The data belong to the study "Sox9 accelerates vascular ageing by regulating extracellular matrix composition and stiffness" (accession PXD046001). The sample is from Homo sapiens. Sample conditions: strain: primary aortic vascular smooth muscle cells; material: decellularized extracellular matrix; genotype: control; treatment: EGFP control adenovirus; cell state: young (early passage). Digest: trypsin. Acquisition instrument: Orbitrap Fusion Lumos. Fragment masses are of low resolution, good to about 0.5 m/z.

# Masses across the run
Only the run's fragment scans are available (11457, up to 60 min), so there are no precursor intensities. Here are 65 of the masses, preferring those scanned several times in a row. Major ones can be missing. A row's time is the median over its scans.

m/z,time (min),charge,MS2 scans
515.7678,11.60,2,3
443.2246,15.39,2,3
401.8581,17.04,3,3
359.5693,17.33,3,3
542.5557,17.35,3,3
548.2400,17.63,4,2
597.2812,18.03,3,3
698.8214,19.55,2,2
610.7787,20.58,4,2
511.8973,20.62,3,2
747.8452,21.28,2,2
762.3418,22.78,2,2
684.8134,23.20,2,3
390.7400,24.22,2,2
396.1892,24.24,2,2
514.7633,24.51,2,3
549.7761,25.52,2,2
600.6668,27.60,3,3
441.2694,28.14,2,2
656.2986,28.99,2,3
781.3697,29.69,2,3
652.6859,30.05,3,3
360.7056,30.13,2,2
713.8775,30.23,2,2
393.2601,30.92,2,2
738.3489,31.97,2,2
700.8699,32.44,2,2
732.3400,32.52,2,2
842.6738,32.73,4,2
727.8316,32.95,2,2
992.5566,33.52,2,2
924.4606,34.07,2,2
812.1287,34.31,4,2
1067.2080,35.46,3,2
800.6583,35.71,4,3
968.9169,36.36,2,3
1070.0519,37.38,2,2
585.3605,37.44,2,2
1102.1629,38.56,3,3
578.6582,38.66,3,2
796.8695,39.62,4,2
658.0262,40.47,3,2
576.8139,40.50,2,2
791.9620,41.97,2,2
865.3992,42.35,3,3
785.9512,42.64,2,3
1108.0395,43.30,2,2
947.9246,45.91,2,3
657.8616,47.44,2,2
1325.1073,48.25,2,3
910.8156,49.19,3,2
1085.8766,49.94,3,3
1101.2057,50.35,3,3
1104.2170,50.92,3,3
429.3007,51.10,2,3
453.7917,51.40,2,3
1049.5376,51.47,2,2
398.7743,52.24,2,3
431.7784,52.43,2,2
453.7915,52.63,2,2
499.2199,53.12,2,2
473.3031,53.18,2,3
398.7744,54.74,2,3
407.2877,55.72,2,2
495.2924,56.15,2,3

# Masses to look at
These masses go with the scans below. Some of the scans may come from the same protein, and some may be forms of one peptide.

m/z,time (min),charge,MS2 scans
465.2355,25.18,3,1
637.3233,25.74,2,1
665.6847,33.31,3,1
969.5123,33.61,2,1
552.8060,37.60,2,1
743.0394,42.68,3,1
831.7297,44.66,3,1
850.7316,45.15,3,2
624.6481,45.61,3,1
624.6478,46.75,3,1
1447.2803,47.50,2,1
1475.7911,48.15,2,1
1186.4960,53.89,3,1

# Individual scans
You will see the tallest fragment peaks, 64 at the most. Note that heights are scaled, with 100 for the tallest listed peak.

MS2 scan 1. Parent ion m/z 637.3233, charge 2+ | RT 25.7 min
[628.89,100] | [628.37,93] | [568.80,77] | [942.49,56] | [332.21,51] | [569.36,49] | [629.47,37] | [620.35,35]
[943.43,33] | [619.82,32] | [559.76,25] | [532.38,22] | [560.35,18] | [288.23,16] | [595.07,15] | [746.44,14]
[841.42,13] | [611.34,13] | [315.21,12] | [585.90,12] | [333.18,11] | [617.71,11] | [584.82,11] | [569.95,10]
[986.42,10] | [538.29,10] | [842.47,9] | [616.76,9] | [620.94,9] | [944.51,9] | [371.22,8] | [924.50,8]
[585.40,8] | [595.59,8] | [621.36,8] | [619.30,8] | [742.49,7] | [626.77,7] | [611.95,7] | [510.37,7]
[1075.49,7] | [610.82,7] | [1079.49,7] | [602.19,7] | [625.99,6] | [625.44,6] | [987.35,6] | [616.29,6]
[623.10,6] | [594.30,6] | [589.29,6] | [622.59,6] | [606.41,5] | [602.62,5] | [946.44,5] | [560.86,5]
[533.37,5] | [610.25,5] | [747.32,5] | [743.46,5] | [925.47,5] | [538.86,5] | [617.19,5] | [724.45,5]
Call: VVESLDVGQD[Carbamidomethyl]R
Match confidence: 35%
Runners-up: none
Source protein: Collagen alpha-3(VI) chain (COL6A3, P12111), if the peptide is right
Peak annotations:
- 510.37: b5-H2O
- 532.38: y4
- 533.37: y4 M+1
- 538.29: y9++
- 625.44: b6-H2O
- 628.37: precursor-H2O++
- 724.45: b7-H2O
- 742.49: b7
- 746.44: y6
- 747.32: y6 M+1
- 841.42: y7-H2O
- 946.44: y8
- 1075.49: y9

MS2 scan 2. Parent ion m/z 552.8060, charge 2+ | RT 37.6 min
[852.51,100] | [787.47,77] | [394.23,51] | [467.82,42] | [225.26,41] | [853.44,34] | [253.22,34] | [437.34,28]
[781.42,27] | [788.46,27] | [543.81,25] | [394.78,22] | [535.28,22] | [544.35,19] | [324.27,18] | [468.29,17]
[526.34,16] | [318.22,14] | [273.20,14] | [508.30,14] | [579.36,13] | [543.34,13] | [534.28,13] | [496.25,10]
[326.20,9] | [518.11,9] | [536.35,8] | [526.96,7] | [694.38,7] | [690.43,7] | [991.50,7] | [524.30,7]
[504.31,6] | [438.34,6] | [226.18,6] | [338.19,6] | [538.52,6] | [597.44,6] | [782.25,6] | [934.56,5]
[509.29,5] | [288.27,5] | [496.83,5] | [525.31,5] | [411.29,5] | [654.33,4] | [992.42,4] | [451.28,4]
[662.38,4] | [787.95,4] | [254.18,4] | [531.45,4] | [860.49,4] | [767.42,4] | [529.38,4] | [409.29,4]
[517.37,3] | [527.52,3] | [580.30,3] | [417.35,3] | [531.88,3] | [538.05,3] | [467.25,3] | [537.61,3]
Call: LFGLEQEIR
Match confidence: 60%
Runners-up: LGFLEQEIR, probability 30%
These differ by one swap of neighbours.
Source protein: Coiled-coil domain-containing protein 17 (CCDC17, Q96LX7), if the peptide is right
Peak annotations (best match):
- 273.20: y4++
- 288.27: y2
- 318.22: b3
- 394.23: y6++
- 417.35: y3
- 496.25: y8++
- 543.81: precursor-H2O++
- 787.47: y6
- 991.50: y8
- 992.42: y8 M+1

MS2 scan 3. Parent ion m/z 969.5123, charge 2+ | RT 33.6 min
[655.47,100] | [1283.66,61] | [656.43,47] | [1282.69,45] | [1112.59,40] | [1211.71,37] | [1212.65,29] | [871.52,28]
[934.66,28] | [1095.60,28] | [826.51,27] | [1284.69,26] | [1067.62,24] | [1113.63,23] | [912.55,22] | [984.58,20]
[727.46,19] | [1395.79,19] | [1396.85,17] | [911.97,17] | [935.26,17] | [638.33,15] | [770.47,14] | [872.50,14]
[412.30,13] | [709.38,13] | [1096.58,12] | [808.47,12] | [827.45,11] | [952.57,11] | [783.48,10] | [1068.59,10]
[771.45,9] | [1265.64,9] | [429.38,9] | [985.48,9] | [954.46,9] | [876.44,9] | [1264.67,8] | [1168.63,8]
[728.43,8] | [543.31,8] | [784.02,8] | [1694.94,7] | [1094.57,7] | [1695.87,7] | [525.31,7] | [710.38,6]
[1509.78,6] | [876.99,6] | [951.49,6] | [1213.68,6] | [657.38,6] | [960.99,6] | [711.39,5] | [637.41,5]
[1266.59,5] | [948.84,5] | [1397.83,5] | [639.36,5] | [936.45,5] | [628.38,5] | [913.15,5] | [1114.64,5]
Call: DAGEGLLAVQITDPEGKPK
Match confidence: 99%
Runners-up: none
Source protein: Filamin-A (FLNA, P21333)
Peak annotations:
- 412.30: y4-NH3 or b5-H2O
- 429.38: y4
- 525.31: b6-H2O
- 543.31: b6
- 628.38: a7
- 637.41: y6-H2O
- 638.33: b7-H2O
- 655.47: y6
- 709.38: b8-H2O
- 727.46: b8
- 728.43: b8 M+1
- 770.47: y7
- 783.48: y15++
- 808.47: b9-H2O
- 826.51: b9
- 827.45: b9 M+1
- 871.52: y8
- 872.50: y8 M+1
- 876.44: y17++
- 911.97: y18++
- 954.46: b10
- 984.58: y9
- 985.48: y9 M+1
- 1067.62: b11
- 1068.59: b11 M+1
- 1094.57: y10-H2O
- 1095.60: y10-NH3
- 1096.58: y10-NH3 M+1
- 1112.59: y10
- 1113.63: y10 M+1
- 1168.63: b12
- 1211.71: y11
- 1212.65: y11 M+1
- 1264.67: y12-H2O
- 1265.64: b13-H2O
- 1282.69: y12
- 1283.66: b13
- 1284.69: b13 M+1
- 1395.79: y13
- 1396.85: y13 M+1
- 1509.78: b15

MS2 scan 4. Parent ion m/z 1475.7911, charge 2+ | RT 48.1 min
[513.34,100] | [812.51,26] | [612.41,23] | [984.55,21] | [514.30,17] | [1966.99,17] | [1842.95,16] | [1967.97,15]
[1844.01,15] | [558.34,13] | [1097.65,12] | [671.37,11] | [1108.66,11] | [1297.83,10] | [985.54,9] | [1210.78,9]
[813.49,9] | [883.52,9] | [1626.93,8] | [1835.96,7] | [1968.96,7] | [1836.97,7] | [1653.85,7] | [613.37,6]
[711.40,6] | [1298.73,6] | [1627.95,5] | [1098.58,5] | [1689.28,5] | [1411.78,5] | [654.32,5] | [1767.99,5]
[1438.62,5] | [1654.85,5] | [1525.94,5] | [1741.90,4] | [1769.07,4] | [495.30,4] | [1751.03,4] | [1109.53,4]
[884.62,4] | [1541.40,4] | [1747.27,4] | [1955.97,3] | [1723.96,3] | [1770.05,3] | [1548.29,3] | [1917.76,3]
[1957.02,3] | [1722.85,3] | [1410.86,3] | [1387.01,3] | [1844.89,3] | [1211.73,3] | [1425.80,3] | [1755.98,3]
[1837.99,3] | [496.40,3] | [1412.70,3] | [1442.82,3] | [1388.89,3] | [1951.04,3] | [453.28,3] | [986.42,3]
Call: [Carbamidomethyl]-VGSAADIPINISETDLSLLTATVVPPSGR
Match confidence: 65%
Runners-up: VGSAAD[Carbamidomethyl]IPINISETDLSLLTATVVPPSGR, probability 5%
These differ only in where the modification sits.
Source protein: Filamin-A (FLNA, P21333), if the peptide is right
Peak annotations (best match):
- 495.30: y5-H2O
- 513.34: y5
- 514.30: y5 M+1
- 558.34: b6
- 612.41: y6
- 613.37: y6 M+1
- 654.32: b7-NH3
- 671.37: b7
- 711.40: y7
- 812.51: y8
- 813.49: y8 M+1
- 883.52: y9
- 884.62: y9 M+1
- 984.55: y10
- 985.54: y10 M+1
- 1097.65: y11
- 1098.58: y11 M+1
- 1108.66: b11
- 1109.53: b11 M+1
- 1210.78: y12
- 1211.73: y12 M+1
- 1297.83: y13
- 1298.73: y13 M+1
- 1410.86: y14
- 1425.80: b14
- 1525.94: y15
- 1626.93: y16
- 1627.95: y16 M+1
- 1653.85: b16
- 1654.85: b16 M+1
- 1722.85: b17-H2O
- 1755.98: y17
- 1835.96: b18-H2O
- 1842.95: y18
- 1844.01: y18 M+1
- 1955.97: y19
- 1957.02: y19 M+1
- 1966.99: b19
- 1967.97: b19 M+1

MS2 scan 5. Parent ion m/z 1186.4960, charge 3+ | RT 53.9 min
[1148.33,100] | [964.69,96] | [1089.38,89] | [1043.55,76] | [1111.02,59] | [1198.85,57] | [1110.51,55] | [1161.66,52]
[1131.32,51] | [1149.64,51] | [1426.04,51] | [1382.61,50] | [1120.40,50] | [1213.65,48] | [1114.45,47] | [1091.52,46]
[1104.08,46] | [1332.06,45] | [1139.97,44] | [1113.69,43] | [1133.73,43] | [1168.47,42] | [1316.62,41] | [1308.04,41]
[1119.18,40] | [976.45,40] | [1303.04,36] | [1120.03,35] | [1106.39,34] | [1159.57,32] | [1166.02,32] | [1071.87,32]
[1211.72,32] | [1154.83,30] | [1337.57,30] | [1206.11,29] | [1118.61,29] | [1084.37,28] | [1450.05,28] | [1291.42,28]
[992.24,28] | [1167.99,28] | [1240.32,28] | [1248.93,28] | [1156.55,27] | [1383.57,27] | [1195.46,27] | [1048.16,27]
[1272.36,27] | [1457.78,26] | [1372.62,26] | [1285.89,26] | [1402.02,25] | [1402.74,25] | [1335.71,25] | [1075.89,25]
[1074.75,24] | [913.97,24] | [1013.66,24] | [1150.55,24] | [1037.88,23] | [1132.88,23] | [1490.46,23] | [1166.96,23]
Call: AEDKSGDSQDAGGSKSEDTPPGGFFYGSSSSGDSDK as its M+1 isotope
Match confidence: 45%
Runners-up: none
Source protein: Mucin-19 (MUC19, Q7Z5P9), if the peptide is right
Peak annotations:
- 1089.38: y11
- 1198.85: y24++
- 1335.71: b27-H2O++

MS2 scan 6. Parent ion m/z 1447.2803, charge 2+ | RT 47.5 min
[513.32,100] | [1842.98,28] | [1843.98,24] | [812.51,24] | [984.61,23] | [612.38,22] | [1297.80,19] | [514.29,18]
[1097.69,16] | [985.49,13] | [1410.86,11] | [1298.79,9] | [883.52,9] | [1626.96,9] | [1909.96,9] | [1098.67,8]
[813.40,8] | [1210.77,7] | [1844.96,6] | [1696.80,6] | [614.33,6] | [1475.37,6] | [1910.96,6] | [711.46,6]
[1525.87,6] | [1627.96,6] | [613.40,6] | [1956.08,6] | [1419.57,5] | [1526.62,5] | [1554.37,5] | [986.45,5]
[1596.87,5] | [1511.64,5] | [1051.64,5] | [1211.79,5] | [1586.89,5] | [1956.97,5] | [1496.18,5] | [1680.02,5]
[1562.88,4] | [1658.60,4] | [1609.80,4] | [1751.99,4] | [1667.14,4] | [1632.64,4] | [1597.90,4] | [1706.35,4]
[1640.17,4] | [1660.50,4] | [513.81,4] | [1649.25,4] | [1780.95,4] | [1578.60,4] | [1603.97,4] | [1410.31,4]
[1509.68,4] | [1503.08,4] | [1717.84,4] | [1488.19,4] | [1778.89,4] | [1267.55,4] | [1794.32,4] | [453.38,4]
Call: VGSAADIPINISETDLSLLTATVVPPSGR
Match confidence: 99%
Runners-up: none
Source protein: Filamin-A (FLNA, P21333)
Peak annotations:
- 513.32: y5
- 612.38: y6
- 613.40: y6 M+1
- 614.33: b7
- 812.51: y8
- 813.40: y8 M+1
- 883.52: y9
- 984.61: y10
- 985.49: y10 M+1
- 1051.64: b11
- 1097.69: y11
- 1098.67: y11 M+1
- 1210.77: y12
- 1211.79: y12 M+1
- 1267.55: b13
- 1297.80: y13
- 1298.79: y13 M+1
- 1410.86: y14
- 1525.87: y15
- 1596.87: b16
- 1597.90: b16 M+1
- 1626.96: y16
- 1627.96: y16 M+1
- 1778.89: b18-H2O
- 1842.98: y18
- 1843.98: y18 M+1
- 1909.96: b19
- 1910.96: b19 M+1
- 1956.08: y19
- 1956.97: y19 M+1

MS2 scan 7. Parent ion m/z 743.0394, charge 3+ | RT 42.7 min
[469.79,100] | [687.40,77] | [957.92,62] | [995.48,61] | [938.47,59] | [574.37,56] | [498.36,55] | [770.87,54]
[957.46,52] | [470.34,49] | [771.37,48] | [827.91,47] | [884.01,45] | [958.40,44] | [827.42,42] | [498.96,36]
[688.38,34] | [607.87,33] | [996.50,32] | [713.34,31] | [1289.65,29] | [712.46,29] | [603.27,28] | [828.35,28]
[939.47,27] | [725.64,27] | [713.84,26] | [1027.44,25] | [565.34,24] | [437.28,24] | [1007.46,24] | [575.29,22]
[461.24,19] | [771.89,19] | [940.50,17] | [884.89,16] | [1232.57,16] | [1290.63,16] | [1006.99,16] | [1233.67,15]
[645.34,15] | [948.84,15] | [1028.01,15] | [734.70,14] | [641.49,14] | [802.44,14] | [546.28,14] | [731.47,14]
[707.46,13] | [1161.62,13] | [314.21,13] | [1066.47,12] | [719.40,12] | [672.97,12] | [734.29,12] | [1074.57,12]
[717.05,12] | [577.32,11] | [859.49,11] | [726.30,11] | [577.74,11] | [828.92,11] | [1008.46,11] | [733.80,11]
Call: DVVFLIDGSQSAGPEFQYVR
Match confidence: 99%
Runners-up: none
Source protein: Collagen alpha-3(VI) chain (COL6A3, P12111)
Peak annotations:
- 314.21: b3
- 437.28: y3
- 461.24: b4
- 469.79: y7++
- 498.36: y8++
- 565.34: y4
- 574.37: b5
- 575.29: b5 M+1
- 577.32: y10++
- 607.87: b12-H2O++
- 641.49: y11++
- 645.34: b13++
- 687.40: b6
- 688.38: b6 M+1
- 712.46: y5
- 713.34: y13++
- 770.87: y14++
- 802.44: b7
- 827.42: y15++
- 859.49: b8
- 884.01: y16++
- 938.47: y7
- 939.47: y7 M+1
- 957.92: y17++
- 995.48: y8
- 996.50: y8 M+1
- 1007.46: y18++
- 1066.47: y9
- 1074.57: b10
- 1161.62: b11
- 1232.57: b12
- 1233.67: b12 M+1
- 1289.65: b13
- 1290.63: b13 M+1

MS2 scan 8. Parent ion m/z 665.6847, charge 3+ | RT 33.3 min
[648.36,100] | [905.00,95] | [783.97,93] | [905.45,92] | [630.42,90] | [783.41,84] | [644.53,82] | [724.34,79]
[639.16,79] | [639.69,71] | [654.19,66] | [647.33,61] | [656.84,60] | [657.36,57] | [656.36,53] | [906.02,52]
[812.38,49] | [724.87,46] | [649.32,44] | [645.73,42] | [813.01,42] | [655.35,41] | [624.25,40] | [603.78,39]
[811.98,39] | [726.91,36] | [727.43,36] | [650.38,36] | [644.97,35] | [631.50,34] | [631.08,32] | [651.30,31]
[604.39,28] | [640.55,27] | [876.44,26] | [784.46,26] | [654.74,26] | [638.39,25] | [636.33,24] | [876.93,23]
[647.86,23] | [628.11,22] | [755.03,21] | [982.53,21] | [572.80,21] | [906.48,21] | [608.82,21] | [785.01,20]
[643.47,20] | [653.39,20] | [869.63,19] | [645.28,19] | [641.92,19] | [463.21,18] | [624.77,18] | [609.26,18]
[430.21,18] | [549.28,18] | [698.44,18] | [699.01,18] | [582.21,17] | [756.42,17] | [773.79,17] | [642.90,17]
Call: DAGEGLLAVQITD[Carbamidomethyl]PEGKPK
Match confidence: 20%
Runners-up: DAGE[Carbamidomethyl]GLLAVQITDPEGKPK, probability 10%
These differ only in where the modification sits.
Source protein: Filamin-A (FLNA, P21333), if the peptide is right
Peak annotations (best match):
- 430.21: b5
- 638.39: y6-NH3 or b7-H2O
- 656.36: b7
- 726.91: y13++
- 783.41: y14++
- 811.98: y15++
- 876.44: y16++ or b17++
- 905.00: y17++

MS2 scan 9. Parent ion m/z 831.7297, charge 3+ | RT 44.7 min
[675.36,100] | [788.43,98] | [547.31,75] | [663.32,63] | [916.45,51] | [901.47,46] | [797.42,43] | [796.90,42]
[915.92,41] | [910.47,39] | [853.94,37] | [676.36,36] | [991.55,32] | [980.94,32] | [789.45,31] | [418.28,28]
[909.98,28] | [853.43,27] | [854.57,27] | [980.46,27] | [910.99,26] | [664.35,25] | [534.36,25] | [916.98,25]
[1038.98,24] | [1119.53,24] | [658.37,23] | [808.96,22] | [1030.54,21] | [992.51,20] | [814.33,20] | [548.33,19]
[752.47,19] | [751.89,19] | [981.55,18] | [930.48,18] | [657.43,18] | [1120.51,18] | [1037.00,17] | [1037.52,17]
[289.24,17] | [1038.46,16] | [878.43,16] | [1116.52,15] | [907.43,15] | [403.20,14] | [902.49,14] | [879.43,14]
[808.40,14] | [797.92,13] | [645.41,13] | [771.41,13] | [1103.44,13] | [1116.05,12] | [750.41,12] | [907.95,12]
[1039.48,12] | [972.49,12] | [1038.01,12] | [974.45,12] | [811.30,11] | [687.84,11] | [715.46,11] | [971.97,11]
Call: DFSALESQLQDTQELLQEENR
Match confidence: 99%
Runners-up: none
Source protein: Myosin-9 (MYH9, P35579)
Peak annotations:
- 289.24: y2
- 403.20: b4-H2O
- 418.28: y3
- 534.36: b5
- 547.31: y4
- 548.33: y4 M+1
- 658.37: y5-NH3
- 663.32: b6
- 664.35: b6 M+1
- 675.36: y5
- 676.36: y5 M+1
- 687.84: y11++
- 750.41: b7
- 751.89: y12++
- 771.41: y6-NH3
- 788.43: y6
- 789.45: y6 M+1
- 796.90: b14++
- 808.40: y13++
- 853.43: b15++
- 878.43: b8
- 901.47: y7
- 902.49: y7 M+1
- 909.98: b16++
- 915.92: y15++
- 974.45: b9-NH3 or b17++
- 980.94: y16++
- 991.55: b9
- 992.51: b9 M+1
- 1030.54: y8
- 1037.00: y17++
- 1116.05: y19++
- 1119.53: b10
- 1120.51: b10 M+1

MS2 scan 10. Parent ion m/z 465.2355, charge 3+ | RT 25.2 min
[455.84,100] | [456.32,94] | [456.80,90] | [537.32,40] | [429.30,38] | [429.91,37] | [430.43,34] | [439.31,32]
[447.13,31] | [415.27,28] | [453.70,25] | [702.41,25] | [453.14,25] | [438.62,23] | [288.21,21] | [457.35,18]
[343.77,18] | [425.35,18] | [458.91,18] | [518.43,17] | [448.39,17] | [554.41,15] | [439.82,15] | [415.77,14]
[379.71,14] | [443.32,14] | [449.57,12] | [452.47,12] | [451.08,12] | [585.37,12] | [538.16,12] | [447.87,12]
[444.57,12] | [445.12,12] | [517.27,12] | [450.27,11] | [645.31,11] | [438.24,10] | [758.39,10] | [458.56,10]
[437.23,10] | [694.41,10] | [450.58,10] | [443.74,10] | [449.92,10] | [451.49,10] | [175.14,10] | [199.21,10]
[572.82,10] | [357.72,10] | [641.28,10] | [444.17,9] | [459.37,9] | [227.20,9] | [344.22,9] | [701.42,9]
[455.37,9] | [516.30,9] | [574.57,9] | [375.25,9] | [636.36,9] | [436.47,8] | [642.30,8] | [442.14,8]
Call: KSDSVQLVC[Carbamidomethyl]MAR
Match confidence: 99%
Runners-up: none
Source protein: Matrix-remodeling-associated protein 5 (MXRA5, Q9NR99)
Peak annotations:
- 175.14: y1
- 375.25: y6++
- 379.71: b7++
- 429.30: b8++
- 439.31: y7++
- 517.27: b5
- 537.32: y4
- 538.16: y4 M+1
- 636.36: y5
- 645.31: b6
- 758.39: b7

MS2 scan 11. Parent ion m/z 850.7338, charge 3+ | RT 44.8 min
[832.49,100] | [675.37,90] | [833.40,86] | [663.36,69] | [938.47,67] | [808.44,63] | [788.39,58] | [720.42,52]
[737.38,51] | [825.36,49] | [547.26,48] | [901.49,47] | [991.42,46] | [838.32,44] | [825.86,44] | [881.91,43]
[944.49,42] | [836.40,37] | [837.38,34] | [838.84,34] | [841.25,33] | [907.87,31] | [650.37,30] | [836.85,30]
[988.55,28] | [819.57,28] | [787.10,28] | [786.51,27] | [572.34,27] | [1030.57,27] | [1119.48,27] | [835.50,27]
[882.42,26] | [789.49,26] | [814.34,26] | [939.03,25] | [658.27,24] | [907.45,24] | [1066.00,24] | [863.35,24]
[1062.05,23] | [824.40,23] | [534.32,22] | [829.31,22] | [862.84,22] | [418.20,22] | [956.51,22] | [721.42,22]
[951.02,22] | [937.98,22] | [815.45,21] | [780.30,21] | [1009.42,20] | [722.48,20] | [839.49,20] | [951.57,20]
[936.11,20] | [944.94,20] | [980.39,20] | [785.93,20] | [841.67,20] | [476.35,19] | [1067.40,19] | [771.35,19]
Relative to scan 9, the neutral mass is about 57.01 Da heavier. Shared peaks include scan 9's b9, b10, y3, y4, y5, y6, y7 and y8. Moved by the same mass, divided by the ion's charge: scan 9's b14++ to 825.36, b15++ to 881.91, b16++ to 938.47, y12++ to 780.30, y13++ to 836.85.
Call: DFSALESQLQD[Carbamidomethyl]TQELLQEENR
Match confidence: 65%
Runners-up: DFSALESQLQDTQE[Carbamidomethyl]LLQEENR, probability 5%
These differ only in where the modification sits.
Source protein: Myosin-9 (MYH9, P35579), if the peptide is right
Peak annotations (best match):
- 418.20: y3
- 534.32: b5
- 547.26: y4
- 658.27: y5-NH3
- 663.36: b6
- 675.37: y5
- 771.35: y6-NH3 or y12-H2O++
- 780.30: y12++
- 788.39: y6
- 789.49: y6 M+1
- 825.36: b14++
- 836.85: y13++
- 881.91: b15++
- 901.49: y7
- 938.47: b16++
- 944.49: y15++
- 991.42: b9
- 1030.57: y8
- 1066.00: y17++
- 1119.48: b10

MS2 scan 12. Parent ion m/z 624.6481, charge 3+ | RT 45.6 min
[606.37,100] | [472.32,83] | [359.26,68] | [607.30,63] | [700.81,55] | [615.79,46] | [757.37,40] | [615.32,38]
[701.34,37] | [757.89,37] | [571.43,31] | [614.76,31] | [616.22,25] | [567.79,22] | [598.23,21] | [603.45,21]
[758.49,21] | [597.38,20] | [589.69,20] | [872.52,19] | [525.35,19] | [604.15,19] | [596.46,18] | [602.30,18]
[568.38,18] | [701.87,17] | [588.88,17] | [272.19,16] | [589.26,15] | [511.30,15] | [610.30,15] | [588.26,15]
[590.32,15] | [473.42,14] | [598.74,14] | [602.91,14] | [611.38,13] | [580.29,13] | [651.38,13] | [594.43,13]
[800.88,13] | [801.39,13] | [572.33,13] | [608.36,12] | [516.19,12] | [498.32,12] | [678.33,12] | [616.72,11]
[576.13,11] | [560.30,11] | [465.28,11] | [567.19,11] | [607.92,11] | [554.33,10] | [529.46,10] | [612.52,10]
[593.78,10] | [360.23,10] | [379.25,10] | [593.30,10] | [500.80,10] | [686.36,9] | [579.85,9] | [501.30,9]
Call: no reliable match

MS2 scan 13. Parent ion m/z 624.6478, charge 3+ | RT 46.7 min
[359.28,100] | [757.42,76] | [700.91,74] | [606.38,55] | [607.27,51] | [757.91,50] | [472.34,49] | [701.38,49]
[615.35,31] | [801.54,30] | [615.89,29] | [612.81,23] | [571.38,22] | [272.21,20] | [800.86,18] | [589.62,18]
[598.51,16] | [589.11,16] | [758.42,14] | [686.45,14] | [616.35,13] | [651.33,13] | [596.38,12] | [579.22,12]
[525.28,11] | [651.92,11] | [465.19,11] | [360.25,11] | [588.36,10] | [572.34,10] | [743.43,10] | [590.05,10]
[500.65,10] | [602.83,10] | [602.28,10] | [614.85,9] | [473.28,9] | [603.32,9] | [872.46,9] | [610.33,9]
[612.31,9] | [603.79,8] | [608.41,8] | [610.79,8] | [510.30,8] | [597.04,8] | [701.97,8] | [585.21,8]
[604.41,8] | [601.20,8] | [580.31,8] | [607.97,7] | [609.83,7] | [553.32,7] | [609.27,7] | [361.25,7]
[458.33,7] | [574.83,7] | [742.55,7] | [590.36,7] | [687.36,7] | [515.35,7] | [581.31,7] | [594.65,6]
Call: [Carbamidomethyl]-ASLEDLGWADWVLSPR
Match confidence: 55%
Runners-up: ASLE[Carbamidomethyl]DLGWADWVLSPR, probability 10%; ASLED[Carbamidomethyl]LGWADWVLSPR, probability 5%
These differ only in where the modification sits.
Source protein: Growth/differentiation factor 15 (GDF15, Q99988), if the peptide is right
Peak annotations (best match):
- 272.21: y2
- 359.28: y3
- 360.25: y3 M+1
- 458.33: b4
- 465.19: b8++
- 472.34: y4
- 473.28: y4 M+1
- 553.32: y5-H2O
- 571.38: y5
- 572.34: y5 M+1
- 651.33: b11++
- 686.45: b6
- 687.36: b6 M+1
- 700.91: b12++
- 743.43: b7
- 757.42: y6 or b13++
- 800.86: b14++
- 872.46: y7

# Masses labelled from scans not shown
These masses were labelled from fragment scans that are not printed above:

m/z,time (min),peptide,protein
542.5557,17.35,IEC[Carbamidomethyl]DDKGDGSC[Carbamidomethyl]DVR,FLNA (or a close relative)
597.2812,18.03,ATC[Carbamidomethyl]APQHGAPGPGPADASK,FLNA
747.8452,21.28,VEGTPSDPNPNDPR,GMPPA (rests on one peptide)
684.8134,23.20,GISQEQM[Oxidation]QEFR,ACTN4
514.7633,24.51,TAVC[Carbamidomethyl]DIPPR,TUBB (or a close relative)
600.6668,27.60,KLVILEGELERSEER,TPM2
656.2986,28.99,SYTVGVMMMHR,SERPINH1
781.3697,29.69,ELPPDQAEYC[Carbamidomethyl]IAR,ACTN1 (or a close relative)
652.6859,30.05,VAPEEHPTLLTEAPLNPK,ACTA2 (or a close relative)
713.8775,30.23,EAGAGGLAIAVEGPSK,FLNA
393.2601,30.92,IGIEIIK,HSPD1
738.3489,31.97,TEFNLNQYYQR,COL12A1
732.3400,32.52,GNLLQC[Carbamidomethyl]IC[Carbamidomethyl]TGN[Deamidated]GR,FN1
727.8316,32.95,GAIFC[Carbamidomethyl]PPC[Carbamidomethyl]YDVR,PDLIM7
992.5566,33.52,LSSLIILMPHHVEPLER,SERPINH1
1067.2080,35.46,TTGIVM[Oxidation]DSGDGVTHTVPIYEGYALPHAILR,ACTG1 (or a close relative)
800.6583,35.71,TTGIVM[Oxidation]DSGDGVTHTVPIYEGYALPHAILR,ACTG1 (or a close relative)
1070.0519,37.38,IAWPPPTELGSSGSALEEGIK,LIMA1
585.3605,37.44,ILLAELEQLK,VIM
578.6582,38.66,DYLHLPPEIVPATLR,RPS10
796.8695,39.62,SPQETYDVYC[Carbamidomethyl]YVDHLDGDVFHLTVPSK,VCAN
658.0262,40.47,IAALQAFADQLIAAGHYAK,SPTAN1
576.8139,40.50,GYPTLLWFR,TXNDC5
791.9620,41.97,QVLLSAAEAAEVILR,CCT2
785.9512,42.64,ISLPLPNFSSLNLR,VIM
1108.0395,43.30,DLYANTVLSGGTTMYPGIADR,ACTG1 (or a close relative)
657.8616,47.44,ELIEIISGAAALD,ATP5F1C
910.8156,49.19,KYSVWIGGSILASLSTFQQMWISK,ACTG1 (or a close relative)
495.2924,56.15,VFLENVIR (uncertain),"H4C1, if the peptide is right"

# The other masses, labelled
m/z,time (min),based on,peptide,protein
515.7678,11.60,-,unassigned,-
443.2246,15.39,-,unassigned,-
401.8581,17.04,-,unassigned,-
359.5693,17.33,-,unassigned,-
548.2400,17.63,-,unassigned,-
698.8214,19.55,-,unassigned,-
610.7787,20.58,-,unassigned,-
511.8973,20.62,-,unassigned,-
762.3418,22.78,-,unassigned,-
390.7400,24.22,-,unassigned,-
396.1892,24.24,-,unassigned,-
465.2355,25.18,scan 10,KSDSVQLVC[Carbamidomethyl]MAR,MXRA5
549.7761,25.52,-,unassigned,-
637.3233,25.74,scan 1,VVESLDVGQD[Carbamidomethyl]R (only a guess),"COL6A3, if the peptide is right"
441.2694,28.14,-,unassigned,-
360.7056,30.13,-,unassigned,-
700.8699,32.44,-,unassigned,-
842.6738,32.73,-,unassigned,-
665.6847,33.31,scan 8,DAGEGLLAVQITD[Carbamidomethyl]PEGKPK (only a guess),"FLNA, if the peptide is right"
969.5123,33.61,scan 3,DAGEGLLAVQITDPEGKPK,FLNA
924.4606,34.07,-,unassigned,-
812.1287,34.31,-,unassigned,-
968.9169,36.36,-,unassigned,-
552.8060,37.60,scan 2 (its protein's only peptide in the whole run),LFGLEQEIR (uncertain),"CCDC17, if the peptide is right (rests on one peptide)"
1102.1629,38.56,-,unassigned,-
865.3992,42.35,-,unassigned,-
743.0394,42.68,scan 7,DVVFLIDGSQSAGPEFQYVR,COL6A3
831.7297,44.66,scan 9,DFSALESQLQDTQELLQEENR,MYH9
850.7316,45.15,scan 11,DFSALESQLQD[Carbamidomethyl]TQELLQEENR (uncertain),"MYH9, if the peptide is right"
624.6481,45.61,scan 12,unassigned,-
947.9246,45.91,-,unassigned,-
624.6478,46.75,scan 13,[Carbamidomethyl]-ASLEDLGWADWVLSPR (uncertain),"GDF15, if the peptide is right"
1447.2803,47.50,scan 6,VGSAADIPINISETDLSLLTATVVPPSGR,FLNA
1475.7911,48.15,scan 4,[Carbamidomethyl]-VGSAADIPINISETDLSLLTATVVPPSGR (uncertain),"FLNA, if the peptide is right"
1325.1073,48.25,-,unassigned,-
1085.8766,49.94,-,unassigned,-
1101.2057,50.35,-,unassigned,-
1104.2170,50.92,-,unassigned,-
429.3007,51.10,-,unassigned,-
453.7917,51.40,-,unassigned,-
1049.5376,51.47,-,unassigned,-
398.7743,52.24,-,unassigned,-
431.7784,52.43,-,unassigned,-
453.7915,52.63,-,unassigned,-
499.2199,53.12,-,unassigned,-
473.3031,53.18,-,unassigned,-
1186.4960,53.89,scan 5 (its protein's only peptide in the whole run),AEDKSGDSQDAGGSKSEDTPPGGFFYGSSSSGDSDK as its M+1 isotope (only a guess),"MUC19, if the peptide is right (rests on one peptide)"
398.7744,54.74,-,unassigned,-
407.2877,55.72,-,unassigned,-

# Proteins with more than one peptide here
- Scans 3 and 6: 2 peptides of Filamin-A (FLNA, P21333). These scans cover residues 1574-1592 and 1965-1993 of its 2647 residues. Scans 4 and 8 may belong here too.